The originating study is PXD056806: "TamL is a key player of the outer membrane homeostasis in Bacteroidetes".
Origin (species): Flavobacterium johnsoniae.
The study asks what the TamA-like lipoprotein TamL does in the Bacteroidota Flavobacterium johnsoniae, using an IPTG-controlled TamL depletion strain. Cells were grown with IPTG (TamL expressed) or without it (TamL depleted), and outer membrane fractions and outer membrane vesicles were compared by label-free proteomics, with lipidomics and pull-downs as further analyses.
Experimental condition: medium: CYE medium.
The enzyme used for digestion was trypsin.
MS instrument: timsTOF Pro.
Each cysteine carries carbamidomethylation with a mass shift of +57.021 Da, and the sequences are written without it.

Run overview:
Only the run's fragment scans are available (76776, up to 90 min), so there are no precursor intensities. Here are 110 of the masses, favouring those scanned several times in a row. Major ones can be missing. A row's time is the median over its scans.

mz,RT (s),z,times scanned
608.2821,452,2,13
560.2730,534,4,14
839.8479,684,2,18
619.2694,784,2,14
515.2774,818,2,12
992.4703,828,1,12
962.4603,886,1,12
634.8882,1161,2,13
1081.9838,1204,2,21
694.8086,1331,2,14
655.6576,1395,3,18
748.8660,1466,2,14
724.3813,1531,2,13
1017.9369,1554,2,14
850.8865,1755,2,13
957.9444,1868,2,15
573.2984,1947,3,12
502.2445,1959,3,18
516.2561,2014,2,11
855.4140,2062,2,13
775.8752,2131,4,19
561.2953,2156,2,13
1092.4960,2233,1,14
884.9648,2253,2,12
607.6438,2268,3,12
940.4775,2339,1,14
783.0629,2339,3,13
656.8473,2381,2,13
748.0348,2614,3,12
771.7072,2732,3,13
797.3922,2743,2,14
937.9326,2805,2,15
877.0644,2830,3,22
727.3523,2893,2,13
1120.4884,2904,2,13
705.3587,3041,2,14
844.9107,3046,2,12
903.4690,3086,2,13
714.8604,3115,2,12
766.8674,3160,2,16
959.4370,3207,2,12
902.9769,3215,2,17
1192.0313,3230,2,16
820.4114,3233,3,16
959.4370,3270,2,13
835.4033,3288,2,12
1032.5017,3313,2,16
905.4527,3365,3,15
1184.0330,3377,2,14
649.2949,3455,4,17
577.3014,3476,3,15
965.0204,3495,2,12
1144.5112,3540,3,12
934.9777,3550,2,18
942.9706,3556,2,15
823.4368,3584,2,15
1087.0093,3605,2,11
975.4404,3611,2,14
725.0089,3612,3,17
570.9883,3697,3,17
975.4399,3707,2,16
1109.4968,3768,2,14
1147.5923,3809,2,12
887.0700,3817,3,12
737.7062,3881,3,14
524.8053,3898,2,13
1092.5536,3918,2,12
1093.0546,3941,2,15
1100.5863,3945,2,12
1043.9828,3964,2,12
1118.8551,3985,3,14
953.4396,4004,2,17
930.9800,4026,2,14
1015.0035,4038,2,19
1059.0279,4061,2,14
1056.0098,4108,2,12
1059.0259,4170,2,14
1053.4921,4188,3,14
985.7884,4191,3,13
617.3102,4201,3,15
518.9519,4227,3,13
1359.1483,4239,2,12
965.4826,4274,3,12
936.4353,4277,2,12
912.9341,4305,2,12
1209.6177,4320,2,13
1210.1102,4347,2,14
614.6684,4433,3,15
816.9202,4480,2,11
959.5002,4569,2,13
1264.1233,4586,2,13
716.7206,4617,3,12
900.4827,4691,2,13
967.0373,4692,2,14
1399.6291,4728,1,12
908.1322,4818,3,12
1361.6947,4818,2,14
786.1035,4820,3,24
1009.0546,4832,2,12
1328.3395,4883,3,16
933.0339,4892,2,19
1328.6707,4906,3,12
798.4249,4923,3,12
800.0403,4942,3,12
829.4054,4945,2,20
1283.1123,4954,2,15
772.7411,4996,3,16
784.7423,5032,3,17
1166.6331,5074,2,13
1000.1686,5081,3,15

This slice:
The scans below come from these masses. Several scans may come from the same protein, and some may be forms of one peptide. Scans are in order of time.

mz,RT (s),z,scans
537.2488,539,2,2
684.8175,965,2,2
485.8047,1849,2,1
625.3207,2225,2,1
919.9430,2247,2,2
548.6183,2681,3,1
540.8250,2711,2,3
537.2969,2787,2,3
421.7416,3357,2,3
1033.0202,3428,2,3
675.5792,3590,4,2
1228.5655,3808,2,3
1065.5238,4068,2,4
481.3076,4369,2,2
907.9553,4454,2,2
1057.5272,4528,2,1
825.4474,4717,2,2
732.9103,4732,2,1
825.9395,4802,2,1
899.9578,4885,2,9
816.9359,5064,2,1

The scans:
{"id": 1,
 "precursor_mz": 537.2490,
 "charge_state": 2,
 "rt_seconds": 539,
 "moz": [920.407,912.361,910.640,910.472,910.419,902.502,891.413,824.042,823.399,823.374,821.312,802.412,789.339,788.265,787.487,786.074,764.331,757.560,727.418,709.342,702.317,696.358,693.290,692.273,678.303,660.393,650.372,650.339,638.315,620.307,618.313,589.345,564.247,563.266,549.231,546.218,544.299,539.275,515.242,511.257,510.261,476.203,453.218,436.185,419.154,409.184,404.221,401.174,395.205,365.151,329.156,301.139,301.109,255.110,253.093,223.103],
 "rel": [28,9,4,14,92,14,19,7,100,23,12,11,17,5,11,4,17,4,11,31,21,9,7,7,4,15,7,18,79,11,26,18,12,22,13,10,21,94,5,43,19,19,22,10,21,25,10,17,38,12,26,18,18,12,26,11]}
Putative peptide: YSNAQYEAK
Conf.: very high, 99%
Protein: Outer membrane protein TolC (SAMN05444388_11041, A0A1M5SL23)
Fragment annotation:
| m/z | ion |
|---|---|
| 365.151 | b3 |
| 419.154 | b4-17 |
| 436.185 | b4 |
| 510.261 | y4 |
| 564.247 | b5 |
| 620.307 | y5-18 |
| 638.315 | y5 |
| 709.342 | y6 |
| 823.399 | y7 |
| 910.419 | y8 |

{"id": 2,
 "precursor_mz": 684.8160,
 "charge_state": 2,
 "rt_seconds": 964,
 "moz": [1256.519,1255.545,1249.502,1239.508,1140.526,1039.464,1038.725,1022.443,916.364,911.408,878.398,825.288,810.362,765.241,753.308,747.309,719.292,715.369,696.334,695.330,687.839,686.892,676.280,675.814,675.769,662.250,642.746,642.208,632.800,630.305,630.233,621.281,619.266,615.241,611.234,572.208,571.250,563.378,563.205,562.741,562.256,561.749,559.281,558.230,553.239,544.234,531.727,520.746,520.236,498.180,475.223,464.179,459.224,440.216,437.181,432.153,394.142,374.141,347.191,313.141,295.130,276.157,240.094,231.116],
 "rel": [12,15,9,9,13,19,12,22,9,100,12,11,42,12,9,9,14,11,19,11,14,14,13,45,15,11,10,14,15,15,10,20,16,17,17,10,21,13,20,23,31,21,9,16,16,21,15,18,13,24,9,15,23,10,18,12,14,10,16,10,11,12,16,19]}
Putative peptide: IDTQTDNYAAEK
Conf.: very high, 99%
Protein: HI0933 family protein (Fjoh_1396, A5FK47)
Fragment annotation:
| m/z | ion |
|---|---|
| 276.157 | y2 |
| 347.191 | y3 |
| 440.216 | b4-18 |
| 464.179 | DNYA internal |
| 520.236 | y9^2+ |
| 561.749 | y10-18^2+ |
| 562.256 | y10-17^2+ |
| 619.266 | y11-18^2+ |
| 675.814 | prec-18^2+ |
| 695.330 | y6 |
| 810.362 | y7 |
| 911.408 | y8 |
| 1022.443 | b9 |
| 1039.464 | y9 |
| 1140.526 | y10 |
| 1255.545 | y11 |

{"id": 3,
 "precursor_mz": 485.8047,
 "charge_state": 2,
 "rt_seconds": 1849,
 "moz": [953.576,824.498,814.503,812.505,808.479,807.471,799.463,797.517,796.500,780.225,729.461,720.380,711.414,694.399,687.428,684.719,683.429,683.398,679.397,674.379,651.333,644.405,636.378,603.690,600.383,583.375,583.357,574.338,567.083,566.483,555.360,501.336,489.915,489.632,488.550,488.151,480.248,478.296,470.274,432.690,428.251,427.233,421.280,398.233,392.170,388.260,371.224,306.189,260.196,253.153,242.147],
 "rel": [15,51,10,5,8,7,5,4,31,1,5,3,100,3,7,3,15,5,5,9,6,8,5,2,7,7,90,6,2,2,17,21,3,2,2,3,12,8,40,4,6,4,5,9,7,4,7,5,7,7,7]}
Putative peptide: RIAELQLK
Conf.: very high, 99%
Protein: Outer membrane protein TolC (SAMN05444388_11041, A0A1M5SL23)
Fragment annotation:
| m/z | ion |
|---|---|
| 260.196 | y2 |
| 371.224 | y3-17 |
| 388.260 | y3 |
| 470.274 | b4 |
| 501.336 | y4 |
| 555.360 | a5 |
| 583.357 | b5 |
| 683.398 | y6-18 |
| 694.399 | b6-17 |
| 711.414 | b6 |
| 796.500 | y7-18 |
| 807.471 | b7-17 |
| 814.503 | y7 |
| 824.498 | b7 |

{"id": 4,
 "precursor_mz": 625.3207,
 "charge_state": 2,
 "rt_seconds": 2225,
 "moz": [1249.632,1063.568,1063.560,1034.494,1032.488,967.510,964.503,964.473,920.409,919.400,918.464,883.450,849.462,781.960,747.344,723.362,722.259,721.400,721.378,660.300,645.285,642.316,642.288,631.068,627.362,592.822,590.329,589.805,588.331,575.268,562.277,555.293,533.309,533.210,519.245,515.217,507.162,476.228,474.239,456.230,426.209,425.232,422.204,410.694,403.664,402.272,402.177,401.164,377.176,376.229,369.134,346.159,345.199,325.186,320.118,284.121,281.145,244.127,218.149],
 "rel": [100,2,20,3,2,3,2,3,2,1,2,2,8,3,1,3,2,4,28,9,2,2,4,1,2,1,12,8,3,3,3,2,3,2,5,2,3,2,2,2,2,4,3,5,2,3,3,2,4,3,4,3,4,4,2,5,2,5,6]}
Putative peptide: ADVDKMGMALAK
Conf.: very high, 99%
Protein: Elongation factor G (fusA, A0A1M5L9A9)
Fragment annotation:
| m/z | ion |
|---|---|
| 218.149 | y2 |
| 401.164 | b4 |
| 402.272 | y4 |
| 425.232 | y8^2+ |
| 474.239 | y9-17^2+ |
| 533.309 | y5 |
| 589.805 | y11^2+ |
| 590.329 | y6 |
| 642.288 | b6-18 |
| 660.300 | b6 |
| 721.378 | y7 |
| 849.462 | y8 |
| 919.400 | b9 |
| 964.503 | y9 |
| 1032.488 | b10 |
| 1063.560 | y10 |

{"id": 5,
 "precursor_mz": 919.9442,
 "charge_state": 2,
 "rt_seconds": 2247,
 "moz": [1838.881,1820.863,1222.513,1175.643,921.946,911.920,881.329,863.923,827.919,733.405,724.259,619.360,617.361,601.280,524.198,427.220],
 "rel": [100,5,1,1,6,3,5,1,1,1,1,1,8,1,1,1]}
Putative peptide: DGSEYNGGTILDPTSGKK
Conf.: low, 60%
Other candidates: something unlisted [low, 40%]
Protein: DUF2147 domain-containing protein (BKM63_14835, A0A1J7CQ59), if the peptide is right
Fragment annotation:
| m/z | ion |
|---|---|
| 617.361 | y6 |
| 881.329 | b9 |
| 1222.513 | b12 |
| 1838.881 | prec |

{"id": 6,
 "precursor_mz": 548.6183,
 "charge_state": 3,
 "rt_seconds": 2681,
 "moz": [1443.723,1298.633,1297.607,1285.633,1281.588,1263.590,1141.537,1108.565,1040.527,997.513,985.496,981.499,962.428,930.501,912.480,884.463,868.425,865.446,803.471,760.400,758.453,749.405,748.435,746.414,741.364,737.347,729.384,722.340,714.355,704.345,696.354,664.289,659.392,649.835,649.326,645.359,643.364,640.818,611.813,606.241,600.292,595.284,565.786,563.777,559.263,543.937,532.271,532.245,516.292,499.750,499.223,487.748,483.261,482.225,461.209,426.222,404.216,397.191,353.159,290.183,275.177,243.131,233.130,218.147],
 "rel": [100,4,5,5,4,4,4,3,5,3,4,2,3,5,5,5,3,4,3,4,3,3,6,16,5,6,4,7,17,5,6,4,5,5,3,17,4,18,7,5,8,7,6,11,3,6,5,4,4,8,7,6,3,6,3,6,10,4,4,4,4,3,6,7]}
Putative peptide: TVFGLENHTIQEGAK
Conf.: very high, 99%
Protein: Amidohydrolase (Fjoh_2449, A5FH47)
Fragment annotation:
| m/z | ion |
|---|---|
| 218.147 | y2 |
| 275.177 | y3 |
| 353.159 | NHT internal |
| 404.216 | y4 |
| 532.271 | y5 |
| 563.777 | y10^2+ |
| 611.813 | b11-18^2+ |
| 645.359 | y6 |
| 729.384 | y7-17 |
| 746.414 | y7 |
| 865.446 | y8-18 |
| 997.513 | y9 |
| 1443.723 | y13 |

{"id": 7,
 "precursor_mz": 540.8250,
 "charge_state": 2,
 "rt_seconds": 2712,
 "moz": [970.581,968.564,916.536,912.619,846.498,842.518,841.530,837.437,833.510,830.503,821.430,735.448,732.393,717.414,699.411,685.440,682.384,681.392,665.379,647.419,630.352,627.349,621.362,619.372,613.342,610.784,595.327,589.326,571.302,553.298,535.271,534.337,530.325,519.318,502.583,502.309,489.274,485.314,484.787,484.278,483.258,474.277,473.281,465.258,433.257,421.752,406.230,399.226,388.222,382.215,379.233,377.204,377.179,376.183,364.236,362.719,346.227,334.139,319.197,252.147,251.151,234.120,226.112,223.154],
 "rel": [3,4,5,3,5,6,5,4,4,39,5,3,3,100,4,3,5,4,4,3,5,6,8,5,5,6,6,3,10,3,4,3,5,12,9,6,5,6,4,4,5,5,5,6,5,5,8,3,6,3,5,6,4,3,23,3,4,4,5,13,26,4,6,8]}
Putative peptide: LHIPTISTAK
Conf.: very high, 99%
Protein: Amidohydrolase (Fjoh_2449, A5FH47)
Fragment annotation:
| m/z | ion |
|---|---|
| 223.154 | a2 |
| 251.151 | b2 |
| 319.197 | y3 |
| 346.227 | b3-18 |
| 364.236 | b3 |
| 388.222 | y4-18 |
| 399.226 | PTIS internal |
| 406.230 | y4 |
| 484.278 | y9^2+ |
| 519.318 | y5 |
| 699.411 | y7-18 |
| 717.414 | y7 |
| 830.503 | y8 |
| 916.536 | b9-18 |

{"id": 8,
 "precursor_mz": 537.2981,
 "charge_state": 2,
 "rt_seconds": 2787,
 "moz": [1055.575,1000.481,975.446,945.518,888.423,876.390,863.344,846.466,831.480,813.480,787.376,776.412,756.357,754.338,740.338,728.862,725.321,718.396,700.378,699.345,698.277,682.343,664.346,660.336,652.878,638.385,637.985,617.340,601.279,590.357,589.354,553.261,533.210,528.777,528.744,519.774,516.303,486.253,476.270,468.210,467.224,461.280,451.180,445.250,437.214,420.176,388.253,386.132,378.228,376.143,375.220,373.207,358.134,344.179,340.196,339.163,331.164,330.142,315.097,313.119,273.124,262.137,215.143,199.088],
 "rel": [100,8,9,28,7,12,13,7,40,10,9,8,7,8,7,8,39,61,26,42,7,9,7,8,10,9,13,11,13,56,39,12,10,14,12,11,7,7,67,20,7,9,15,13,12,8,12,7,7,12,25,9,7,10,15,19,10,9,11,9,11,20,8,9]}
Putative peptide: QNLEITLDK
Conf.: very high, 99%
Protein: Outer membrane protein TolC (SAMN05444388_11041, A0A1M5SL23)
Fragment annotation:
| m/z | ion |
|---|---|
| 262.137 | y2 |
| 339.163 | b3-17 |
| 344.179 | EIT internal |
| 375.220 | y3 |
| 467.224 | b4-18 |
| 468.210 | b4-17 |
| 476.270 | y4 |
| 528.777 | prec-17^2+ |
| 589.354 | y5 |
| 682.343 | b6-17 |
| 700.378 | y6-18 |
| 718.396 | y6 |
| 831.480 | y7 |
| 945.518 | y8 |

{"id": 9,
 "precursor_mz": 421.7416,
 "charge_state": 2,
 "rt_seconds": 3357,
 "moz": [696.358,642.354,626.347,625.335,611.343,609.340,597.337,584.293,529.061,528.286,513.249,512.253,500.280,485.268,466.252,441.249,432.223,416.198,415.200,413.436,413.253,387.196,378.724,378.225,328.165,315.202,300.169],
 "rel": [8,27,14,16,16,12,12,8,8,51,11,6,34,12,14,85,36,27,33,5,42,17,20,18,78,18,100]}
Putative peptide: LWIDPAK
Conf.: low, 50%
Other candidates: something unlisted [low, 50%]
Protein: Hydrophobic/amphiphilic exporter-1, HAE1 family/multidrug efflux pump (SAMN05444388_11042, A0A1M5SLD0), if the peptide is right
Fragment annotation:
| m/z | ion |
|---|---|
| 300.169 | b2 |
| 315.202 | y3 |
| 413.253 | b3 |
| 512.253 | WIDP internal |
| 528.286 | b4 |
| 597.337 | a5 |
| 625.335 | b5 |
| 696.358 | b6 |

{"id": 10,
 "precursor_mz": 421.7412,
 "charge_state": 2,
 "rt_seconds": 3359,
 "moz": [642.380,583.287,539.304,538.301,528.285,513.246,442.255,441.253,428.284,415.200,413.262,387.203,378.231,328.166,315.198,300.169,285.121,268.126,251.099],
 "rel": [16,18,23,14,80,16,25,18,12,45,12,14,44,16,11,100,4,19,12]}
Putative peptide: LWIDPAK
Conf.: moderate, 70%
Other candidates: something unlisted [very low, 30%]
Protein: Hydrophobic/amphiphilic exporter-1, HAE1 family/multidrug efflux pump (SAMN05444388_11042, A0A1M5SLD0), if the peptide is right
Fragment annotation:
| m/z | ion |
|---|---|
| 300.169 | b2 |
| 315.198 | y3 |
| 413.262 | b3 |
| 415.200 | WID internal |
| 528.285 | b4 |

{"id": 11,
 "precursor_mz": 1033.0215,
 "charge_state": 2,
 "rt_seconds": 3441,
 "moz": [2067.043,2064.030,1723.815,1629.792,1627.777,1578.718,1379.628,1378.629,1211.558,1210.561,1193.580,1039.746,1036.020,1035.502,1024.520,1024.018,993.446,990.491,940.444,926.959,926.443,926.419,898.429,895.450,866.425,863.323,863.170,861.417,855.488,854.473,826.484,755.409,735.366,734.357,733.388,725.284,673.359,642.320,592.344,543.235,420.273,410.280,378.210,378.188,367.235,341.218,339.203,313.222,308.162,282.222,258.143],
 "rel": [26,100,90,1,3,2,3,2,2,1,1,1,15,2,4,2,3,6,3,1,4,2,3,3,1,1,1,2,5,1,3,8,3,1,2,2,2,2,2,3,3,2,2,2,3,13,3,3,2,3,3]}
Putative peptide: unassigned
Several fragments fit a peptide of similar m/z: LVGAPPGYVGYEEGGQLTEK/2 at m/z 1032.51, with b4 341.218, b7 592.344, b8 755.409, b9 854.473, y11 1210.561, y16 1723.815

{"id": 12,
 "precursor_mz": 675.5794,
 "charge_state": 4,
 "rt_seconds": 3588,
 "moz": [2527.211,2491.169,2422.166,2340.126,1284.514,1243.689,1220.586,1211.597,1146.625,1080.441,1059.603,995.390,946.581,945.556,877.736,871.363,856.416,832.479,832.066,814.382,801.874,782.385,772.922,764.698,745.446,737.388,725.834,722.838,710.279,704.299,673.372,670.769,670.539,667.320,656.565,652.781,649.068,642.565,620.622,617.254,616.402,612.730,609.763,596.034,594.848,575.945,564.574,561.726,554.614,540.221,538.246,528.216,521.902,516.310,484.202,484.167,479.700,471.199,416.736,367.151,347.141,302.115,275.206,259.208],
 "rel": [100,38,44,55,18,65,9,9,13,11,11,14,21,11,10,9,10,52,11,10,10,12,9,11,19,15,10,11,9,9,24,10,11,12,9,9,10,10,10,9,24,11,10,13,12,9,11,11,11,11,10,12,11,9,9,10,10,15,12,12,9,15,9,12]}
Putative peptide: ATSTMEFSHYAETPSNISEEVIKK
Conf.: very high, 99%
Protein: Elongation factor G (fusA, A0A1M5L9A9)
Fragment annotation:
| m/z | ion |
|---|---|
| 275.206 | y2 |
| 416.736 | y7^2+ |
| 616.402 | y5 |
| 737.388 | y13^2+ |
| 745.446 | y6 |
| 772.922 | y14^2+ |
| 832.479 | y7 |
| 945.556 | y8 |
| 1059.603 | y9 |
| 1146.625 | y10 |
| 1211.597 | y21-18^2+ |
| 1220.586 | y21^2+ |
| 1243.689 | y11 |
| 2422.166 | y21-18 |
| 2527.211 | y22 |

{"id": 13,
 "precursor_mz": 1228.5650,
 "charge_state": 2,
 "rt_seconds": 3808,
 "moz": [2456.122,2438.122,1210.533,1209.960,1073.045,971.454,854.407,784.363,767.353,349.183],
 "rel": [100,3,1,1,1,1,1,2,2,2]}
Putative peptide: LTSGYNFAESQSSLGFTSETSSR
Conf.: low, 60%
Other candidates: something unlisted [low, 40%]
Protein: Outer membrane protein TolC (SAMN05444388_11041, A0A1M5SL23), if the peptide is right
Fragment annotation:
| m/z | ion |
|---|---|
| 349.183 | y3 |
| 767.353 | y7 |
| 854.407 | b8 |
| 971.454 | y9 |
| 2456.122 | prec |

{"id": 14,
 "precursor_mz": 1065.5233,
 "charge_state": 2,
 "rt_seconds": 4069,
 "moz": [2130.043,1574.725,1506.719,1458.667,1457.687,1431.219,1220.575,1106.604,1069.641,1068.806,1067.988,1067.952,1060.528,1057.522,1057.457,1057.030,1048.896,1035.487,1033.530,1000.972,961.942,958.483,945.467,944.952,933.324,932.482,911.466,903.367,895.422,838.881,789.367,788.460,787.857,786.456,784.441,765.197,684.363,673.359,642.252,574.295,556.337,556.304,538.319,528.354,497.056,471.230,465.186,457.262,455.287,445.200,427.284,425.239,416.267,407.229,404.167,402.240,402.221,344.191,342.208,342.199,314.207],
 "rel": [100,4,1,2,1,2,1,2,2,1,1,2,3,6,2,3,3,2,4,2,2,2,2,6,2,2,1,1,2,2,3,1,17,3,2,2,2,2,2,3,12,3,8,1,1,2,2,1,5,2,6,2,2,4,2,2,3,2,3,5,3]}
Putative peptide: IEVITPEENM[Oxidation]GDIVGDLNR
Conf.: very high, 99%
Protein: Elongation factor G (fusA, A0A1M5L9A9)
Fragment annotation:
| m/z | ion |
|---|---|
| 314.207 | a3 |
| 342.199 | b3 |
| 402.240 | y3 |
| 455.287 | b4 |
| 471.230 | y9-17^2+ |
| 538.319 | b5-18 |
| 556.337 | b5 |
| 574.295 | y5 |
| 673.359 | y6 |
| 786.456 | y7 |
| 787.857 | y14^2+ |
| 911.466 | b8 |
| 958.483 | y9 |
| 1057.030 | prec-17^2+ |
| 1457.687 | b13 |
| 1574.725 | y14 |
| 2130.043 | prec |

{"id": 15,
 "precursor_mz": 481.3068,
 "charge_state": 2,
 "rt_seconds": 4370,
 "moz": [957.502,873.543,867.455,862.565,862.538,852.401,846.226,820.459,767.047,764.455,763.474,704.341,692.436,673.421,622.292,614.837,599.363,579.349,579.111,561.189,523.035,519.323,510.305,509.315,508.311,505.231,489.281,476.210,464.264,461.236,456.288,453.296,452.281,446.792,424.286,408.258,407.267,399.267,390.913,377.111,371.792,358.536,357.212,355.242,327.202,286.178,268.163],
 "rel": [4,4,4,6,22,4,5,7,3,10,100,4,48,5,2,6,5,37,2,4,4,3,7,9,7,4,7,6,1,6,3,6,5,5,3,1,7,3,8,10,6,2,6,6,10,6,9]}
Putative peptide: VVAIATLFK
Conf.: very high, 99%
Protein: NADH-quinone oxidoreductase subunit N (nuoN, A5FKK7)
Fragment annotation:
| m/z | ion |
|---|---|
| 286.178 | IAT internal |
| 357.212 | AIAT internal |
| 407.267 | y3 |
| 508.311 | y4 |
| 579.349 | y5 |
| 692.436 | y6 |
| 763.474 | y7 |
| 862.538 | y8 |

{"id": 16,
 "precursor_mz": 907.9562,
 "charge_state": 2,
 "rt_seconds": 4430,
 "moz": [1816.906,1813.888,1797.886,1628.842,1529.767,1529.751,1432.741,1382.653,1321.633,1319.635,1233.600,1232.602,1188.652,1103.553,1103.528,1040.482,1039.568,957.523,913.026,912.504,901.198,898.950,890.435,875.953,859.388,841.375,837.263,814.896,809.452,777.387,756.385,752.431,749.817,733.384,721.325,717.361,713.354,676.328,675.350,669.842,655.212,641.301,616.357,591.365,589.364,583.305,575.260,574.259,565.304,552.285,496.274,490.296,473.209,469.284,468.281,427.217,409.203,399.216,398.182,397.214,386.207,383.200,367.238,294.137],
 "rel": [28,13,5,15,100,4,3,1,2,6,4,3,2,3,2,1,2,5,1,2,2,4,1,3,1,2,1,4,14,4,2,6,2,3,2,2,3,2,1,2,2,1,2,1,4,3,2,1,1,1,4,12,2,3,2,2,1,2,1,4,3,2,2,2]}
Putative peptide: ADVPLSEM[Oxidation]FGYVTTLR
Conf.: very high, 99%
Protein: Elongation factor G (fusA, A0A1M5L9A9)
Fragment annotation:
| m/z | ion |
|---|---|
| 383.200 | b4 |
| 427.217 | PLSE internal |
| 468.281 | a5 |
| 490.296 | y4 |
| 496.274 | b5 |
| 552.285 | y9^2+ |
| 565.304 | b6-18 |
| 574.259 | PLSEM[Oxidation] internal |
| 583.305 | b6 |
| 589.364 | y5 |
| 721.325 | PLSEM[Oxidation]F internal |
| 752.431 | y6 |
| 756.385 | y13-18^2+ |
| 809.452 | y7 |
| 841.375 | b8-18 |
| 859.388 | b8 |
| 875.953 | prec-64^2+ |
| 898.950 | prec-18^2+ |
| 1103.553 | y9 |
| 1232.602 | y10 |
| 1319.635 | y11 |
| 1432.741 | y12 |
| 1529.767 | y13 |
| 1628.842 | y14 |

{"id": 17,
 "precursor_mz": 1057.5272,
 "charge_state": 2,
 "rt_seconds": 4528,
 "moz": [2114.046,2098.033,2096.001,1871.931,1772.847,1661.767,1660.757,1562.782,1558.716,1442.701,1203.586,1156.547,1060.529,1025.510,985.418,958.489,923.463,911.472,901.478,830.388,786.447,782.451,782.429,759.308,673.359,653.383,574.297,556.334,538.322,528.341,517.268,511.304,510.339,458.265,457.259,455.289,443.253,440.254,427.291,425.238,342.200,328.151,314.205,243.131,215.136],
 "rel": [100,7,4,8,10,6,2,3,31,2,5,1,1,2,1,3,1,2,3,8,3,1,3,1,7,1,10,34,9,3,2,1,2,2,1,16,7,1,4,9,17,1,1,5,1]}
Compared with scan 14, the neutral mass is about 15.99 Da lighter. Shared peaks include that scan's b3, b4, b5, b8, y5, y6, y7 and y9. Shifted by that mass: scan 14's y14 to 1558.716.
Putative peptide: IEVITPEENMGDIVGDLNR
Conf.: very high, 99%
Protein: Elongation factor G (fusA, A0A1M5L9A9)
Fragment annotation:
| m/z | ion |
|---|---|
| 215.136 | a2 |
| 243.131 | b2 |
| 314.205 | a3 |
| 328.151 | TPE internal |
| 342.200 | b3 |
| 427.291 | a4 |
| 443.253 | EVIT internal |
| 455.289 | b4 |
| 517.268 | y4 |
| 528.341 | a5 |
| 538.322 | b5-18 |
| 556.334 | b5 |
| 574.297 | y5 |
| 653.383 | b6 |
| 673.359 | y6 |
| 782.429 | b7 |
| 786.447 | y7 |
| 830.388 | y15^2+ |
| 901.478 | y8 |
| 911.472 | b8 |
| 958.489 | y9 |
| 1025.510 | b9 |
| 1156.547 | b10 |
| 1203.586 | y11 |
| 1558.716 | y14 |
| 1772.847 | y16 |
| 1871.931 | y17 |
| 2114.046 | prec |

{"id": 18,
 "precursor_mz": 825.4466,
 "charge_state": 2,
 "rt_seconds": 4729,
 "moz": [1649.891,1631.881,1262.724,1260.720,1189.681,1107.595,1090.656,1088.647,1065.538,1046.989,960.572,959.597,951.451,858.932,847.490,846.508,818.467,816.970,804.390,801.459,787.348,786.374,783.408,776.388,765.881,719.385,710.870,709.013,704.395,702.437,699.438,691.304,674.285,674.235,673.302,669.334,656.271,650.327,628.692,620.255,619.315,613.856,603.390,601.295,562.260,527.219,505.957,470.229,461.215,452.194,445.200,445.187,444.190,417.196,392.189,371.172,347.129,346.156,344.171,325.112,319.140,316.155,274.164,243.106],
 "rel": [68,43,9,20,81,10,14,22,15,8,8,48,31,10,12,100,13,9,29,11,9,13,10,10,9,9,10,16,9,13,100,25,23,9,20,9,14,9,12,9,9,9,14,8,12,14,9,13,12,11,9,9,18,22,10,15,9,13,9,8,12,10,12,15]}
Putative peptide: ANGFATEIFPIGALTK
Conf.: high, 90%
Protein: Amidohydrolase (Fjoh_2449, A5FH47)
Fragment annotation:
| m/z | ion |
|---|---|
| 243.106 | b3 |
| 319.140 | NGF internal |
| 444.190 | b5-17 |
| 461.215 | b5 |
| 562.260 | b6 |
| 673.302 | b7-18 |
| 674.285 | b7-17 |
| 691.304 | b7 |
| 699.438 | y7 |
| 704.395 | y13^2+ |
| 776.388 | a8 |
| 786.374 | b8-18 |
| 804.390 | b8 |
| 846.508 | y8 |
| 951.451 | b9 |
| 959.597 | y9 |
| 1088.647 | y10 |
| 1189.681 | y11 |
| 1260.720 | y12 |
| 1649.891 | prec |

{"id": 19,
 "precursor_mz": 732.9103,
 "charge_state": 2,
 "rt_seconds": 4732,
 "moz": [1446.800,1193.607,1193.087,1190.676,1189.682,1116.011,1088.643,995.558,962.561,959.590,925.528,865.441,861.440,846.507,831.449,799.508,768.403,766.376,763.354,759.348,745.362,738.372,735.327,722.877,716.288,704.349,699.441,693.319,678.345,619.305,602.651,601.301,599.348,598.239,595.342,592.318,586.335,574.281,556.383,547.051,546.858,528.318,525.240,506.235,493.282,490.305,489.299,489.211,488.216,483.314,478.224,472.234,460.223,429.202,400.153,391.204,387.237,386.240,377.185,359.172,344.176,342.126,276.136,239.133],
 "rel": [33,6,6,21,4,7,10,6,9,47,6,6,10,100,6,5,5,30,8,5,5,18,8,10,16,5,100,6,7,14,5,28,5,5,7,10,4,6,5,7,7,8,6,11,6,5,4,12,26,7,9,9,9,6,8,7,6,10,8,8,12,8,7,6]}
Against scan 18, this peptide measures about 185.07 Da lighter. Recurring here: scan 18's y7, y8, y9, y10 and y11. Shifted by that mass: scan 18's b5 to 276.136 (b3 here), b6 to 377.185 (b4 here), b8 to 619.305 (b6 here), b9 to 766.376 (b7 here).
Putative peptide: GFATEIFPIGALTK
Conf.: high, 90%
Protein: Amidohydrolase (Fjoh_2449, A5FH47)
Fragment annotation:
| m/z | ion |
|---|---|
| 276.136 | b3 |
| 359.172 | b4-18 |
| 377.185 | b4 |
| 488.216 | b5-18 |
| 489.299 | y5 |
| 586.335 | y11-18^2+ |
| 595.342 | y11^2+ |
| 601.301 | b6-18 |
| 619.305 | b6 |
| 699.441 | y7 |
| 766.376 | b7 |
| 846.507 | y8 |
| 959.590 | y9 |
| 1088.643 | y10 |
| 1189.682 | y11 |

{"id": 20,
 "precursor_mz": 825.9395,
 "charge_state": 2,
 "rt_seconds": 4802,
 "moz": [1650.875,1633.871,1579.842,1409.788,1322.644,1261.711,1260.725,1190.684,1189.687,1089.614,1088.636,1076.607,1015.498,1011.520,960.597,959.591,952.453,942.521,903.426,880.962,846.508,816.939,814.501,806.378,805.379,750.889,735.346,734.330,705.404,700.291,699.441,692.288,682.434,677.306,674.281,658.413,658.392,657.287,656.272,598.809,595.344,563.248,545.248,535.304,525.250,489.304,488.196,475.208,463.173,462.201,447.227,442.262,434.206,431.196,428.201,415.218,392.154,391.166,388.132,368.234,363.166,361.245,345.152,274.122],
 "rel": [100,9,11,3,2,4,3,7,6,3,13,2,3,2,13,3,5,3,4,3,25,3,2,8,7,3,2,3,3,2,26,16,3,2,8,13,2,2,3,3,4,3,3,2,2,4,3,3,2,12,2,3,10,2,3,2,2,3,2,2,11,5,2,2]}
Compared with scan 18, this peptide measures about 0.99 Da heavier. Recurring here: scan 18's y7, y8, y9, y10, y11 and y12. Shifted by that mass: scan 18's b5 to 462.201, b6 to 563.248, b7 to 692.288, b8 to 805.379, b9 to 952.453.
Putative peptide: AN[Deamidated]GFATEIFPIGALTK
Conf.: high, 95%
Protein: Amidohydrolase (Fjoh_2449, A5FH47)
Fragment annotation:
| m/z | ion |
|---|---|
| 361.245 | y3 |
| 363.166 | a4 |
| 391.166 | b4 |
| 415.218 | ATEI internal |
| 434.206 | a5 |
| 462.201 | b5 |
| 489.304 | y5 |
| 563.248 | b6 |
| 595.344 | y11^2+ |
| 674.281 | b7-18 |
| 692.288 | b7 |
| 699.441 | y7 |
| 805.379 | b8 |
| 816.939 | prec-18^2+ |
| 846.508 | y8 |
| 952.453 | b9 |
| 959.591 | y9 |
| 1088.636 | y10 |
| 1189.687 | y11 |
| 1190.684 | y11 isotope |
| 1260.725 | y12 |
| 1579.842 | y15 |
| 1650.875 | prec |

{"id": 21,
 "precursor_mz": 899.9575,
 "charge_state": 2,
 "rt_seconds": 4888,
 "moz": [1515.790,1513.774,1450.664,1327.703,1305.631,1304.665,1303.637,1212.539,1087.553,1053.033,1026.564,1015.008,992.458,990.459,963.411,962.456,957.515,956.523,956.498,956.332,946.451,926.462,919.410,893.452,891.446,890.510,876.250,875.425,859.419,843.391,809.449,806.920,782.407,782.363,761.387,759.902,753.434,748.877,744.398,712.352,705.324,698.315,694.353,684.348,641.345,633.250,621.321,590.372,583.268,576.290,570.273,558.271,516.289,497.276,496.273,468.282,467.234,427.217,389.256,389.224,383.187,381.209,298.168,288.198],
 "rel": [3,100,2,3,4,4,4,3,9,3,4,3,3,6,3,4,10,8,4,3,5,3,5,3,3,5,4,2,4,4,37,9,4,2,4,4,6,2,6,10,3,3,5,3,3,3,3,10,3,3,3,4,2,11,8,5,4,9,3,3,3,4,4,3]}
Compared with scan 16, this peptide measures about 16.00 Da lighter. The peaks in common include that scan's b5 and y7. Shifted by that mass: that scan's b8 to 843.391, y9 to 1087.553, y11 to 1303.637, y13 to 1513.774.
Putative peptide: ADVPLSEMFGYVTTLR
Conf.: very high, 99%
Protein: Elongation factor G (fusA, A0A1M5L9A9)
Fragment annotation:
| m/z | ion |
|---|---|
| 288.198 | y2 |
| 383.187 | b4 |
| 389.256 | y3 |
| 427.217 | PLSE internal |
| 468.282 | a5 |
| 496.273 | b5 |
| 694.353 | b7-18 |
| 705.324 | PLSEMF internal |
| 712.352 | b7 |
| 748.877 | y13-17^2+ |
| 806.920 | y14^2+ |
| 809.449 | y7 |
| 843.391 | b8 |
| 891.446 | prec-17^2+ |
| 956.523 | y8 |
| 990.459 | b9 |
| 1087.553 | y9 |
| 1303.637 | y11 |
| 1513.774 | y13 |

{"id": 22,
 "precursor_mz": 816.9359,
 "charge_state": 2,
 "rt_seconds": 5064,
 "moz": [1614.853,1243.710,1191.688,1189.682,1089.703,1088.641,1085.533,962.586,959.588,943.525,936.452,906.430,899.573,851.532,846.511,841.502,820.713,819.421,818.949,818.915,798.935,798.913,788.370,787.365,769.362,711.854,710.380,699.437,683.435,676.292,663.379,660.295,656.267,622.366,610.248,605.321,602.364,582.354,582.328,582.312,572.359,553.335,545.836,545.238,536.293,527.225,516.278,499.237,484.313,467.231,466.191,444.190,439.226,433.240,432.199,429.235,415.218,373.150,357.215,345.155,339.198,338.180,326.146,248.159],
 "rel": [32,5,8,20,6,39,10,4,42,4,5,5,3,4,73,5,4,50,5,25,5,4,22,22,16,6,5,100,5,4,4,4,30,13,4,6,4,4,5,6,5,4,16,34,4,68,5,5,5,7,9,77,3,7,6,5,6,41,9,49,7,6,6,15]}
Putative peptide: AN[Ammonia-loss]GFATEIFPIGALTK
Conf.: very low, 35%
Other candidates: something unlisted [moderate, 65%]
Protein: Amidohydrolase (Fjoh_2449, A5FH47), if the peptide is right
Fragment annotation:
| m/z | ion |
|---|---|
| 248.159 | y2 |
| 345.155 | a4 |
| 373.150 | b4 |
| 415.218 | ATEI internal |
| 444.190 | b5 |
| 527.225 | b6-18 |
| 545.238 | b6 |
| 553.335 | PIGALT internal |
| 656.267 | b7-18 |
| 699.437 | y7 |
| 769.362 | b8-18 |
| 787.365 | b8 |
| 788.370 | b8 isotope |
| 846.511 | y8 |
| 959.588 | y9 |
| 1088.641 | y10 |
| 1189.682 | y11 |
| 1243.710 | y12-17 |

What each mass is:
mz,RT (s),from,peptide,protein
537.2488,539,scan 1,YSNAQYEAK,Outer membrane protein TolC (A0A1M5SL23)
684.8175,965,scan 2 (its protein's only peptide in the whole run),IDTQTDNYAAEK,HI0933 family protein (A5FK47) (rests on one peptide)
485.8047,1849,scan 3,RIAELQLK,Outer membrane protein TolC (A0A1M5SL23)
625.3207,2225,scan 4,ADVDKMGMALAK,fusA
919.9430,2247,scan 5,DGSEYNGGTILDPTSGKK (uncertain),"DUF2147 domain-containing protein (A0A1J7CQ59), if the peptide is right"
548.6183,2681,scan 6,TVFGLENHTIQEGAK,Amidohydrolase (A5FH47)
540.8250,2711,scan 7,LHIPTISTAK,Amidohydrolase (A5FH47)
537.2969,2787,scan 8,QNLEITLDK,Outer membrane protein TolC (A0A1M5SL23)
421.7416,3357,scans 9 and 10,LWIDPAK (uncertain),"Hydrophobic/amphiphilic exporter-1, HAE1 family/multidrug efflux pump (A0A1M5SLD0), if the peptide is right"
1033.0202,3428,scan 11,no label,-
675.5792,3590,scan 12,ATSTMEFSHYAETPSNISEEVIKK,fusA
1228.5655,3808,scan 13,LTSGYNFAESQSSLGFTSETSSR (uncertain),"Outer membrane protein TolC (A0A1M5SL23), if the peptide is right"
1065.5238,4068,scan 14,IEVITPEENM[Oxidation]GDIVGDLNR,fusA
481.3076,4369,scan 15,VVAIATLFK,nuoN
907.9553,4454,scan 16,ADVPLSEM[Oxidation]FGYVTTLR,fusA
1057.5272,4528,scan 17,IEVITPEENMGDIVGDLNR,fusA
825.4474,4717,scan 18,ANGFATEIFPIGALTK,Amidohydrolase (A5FH47)
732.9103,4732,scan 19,GFATEIFPIGALTK,Amidohydrolase (A5FH47)
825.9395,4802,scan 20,AN[Deamidated]GFATEIFPIGALTK,Amidohydrolase (A5FH47)
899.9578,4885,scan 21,ADVPLSEMFGYVTTLR,fusA
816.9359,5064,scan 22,AN[Ammonia-loss]GFATEIFPIGALTK (only a guess),"Amidohydrolase (A5FH47), if the peptide is right"

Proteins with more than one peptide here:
- Scans 1, 3 and 8: 3 peptides of Outer membrane protein TolC (SAMN05444388_11041, A0A1M5SL23). These scans cover residues 266-273, 380-388 and 413-421 of its 436 residues. Scan 13 may belong here too.
- Scans 4, 12, 14, 16, 17 and 21: 4 peptides of Elongation factor G (fusA, A0A1M5L9A9). These scans cover residues 437-448, 631-649, 668-683 and 690-713 of its 718 residues.
- Scans 6, 7, 18, 19 and 20: 4 peptides of Amidohydrolase (Fjoh_2449, A5FH47). These scans cover residues 113-128, 228-237 and 353-367 of its 416 residues. Scan 22 may belong here too.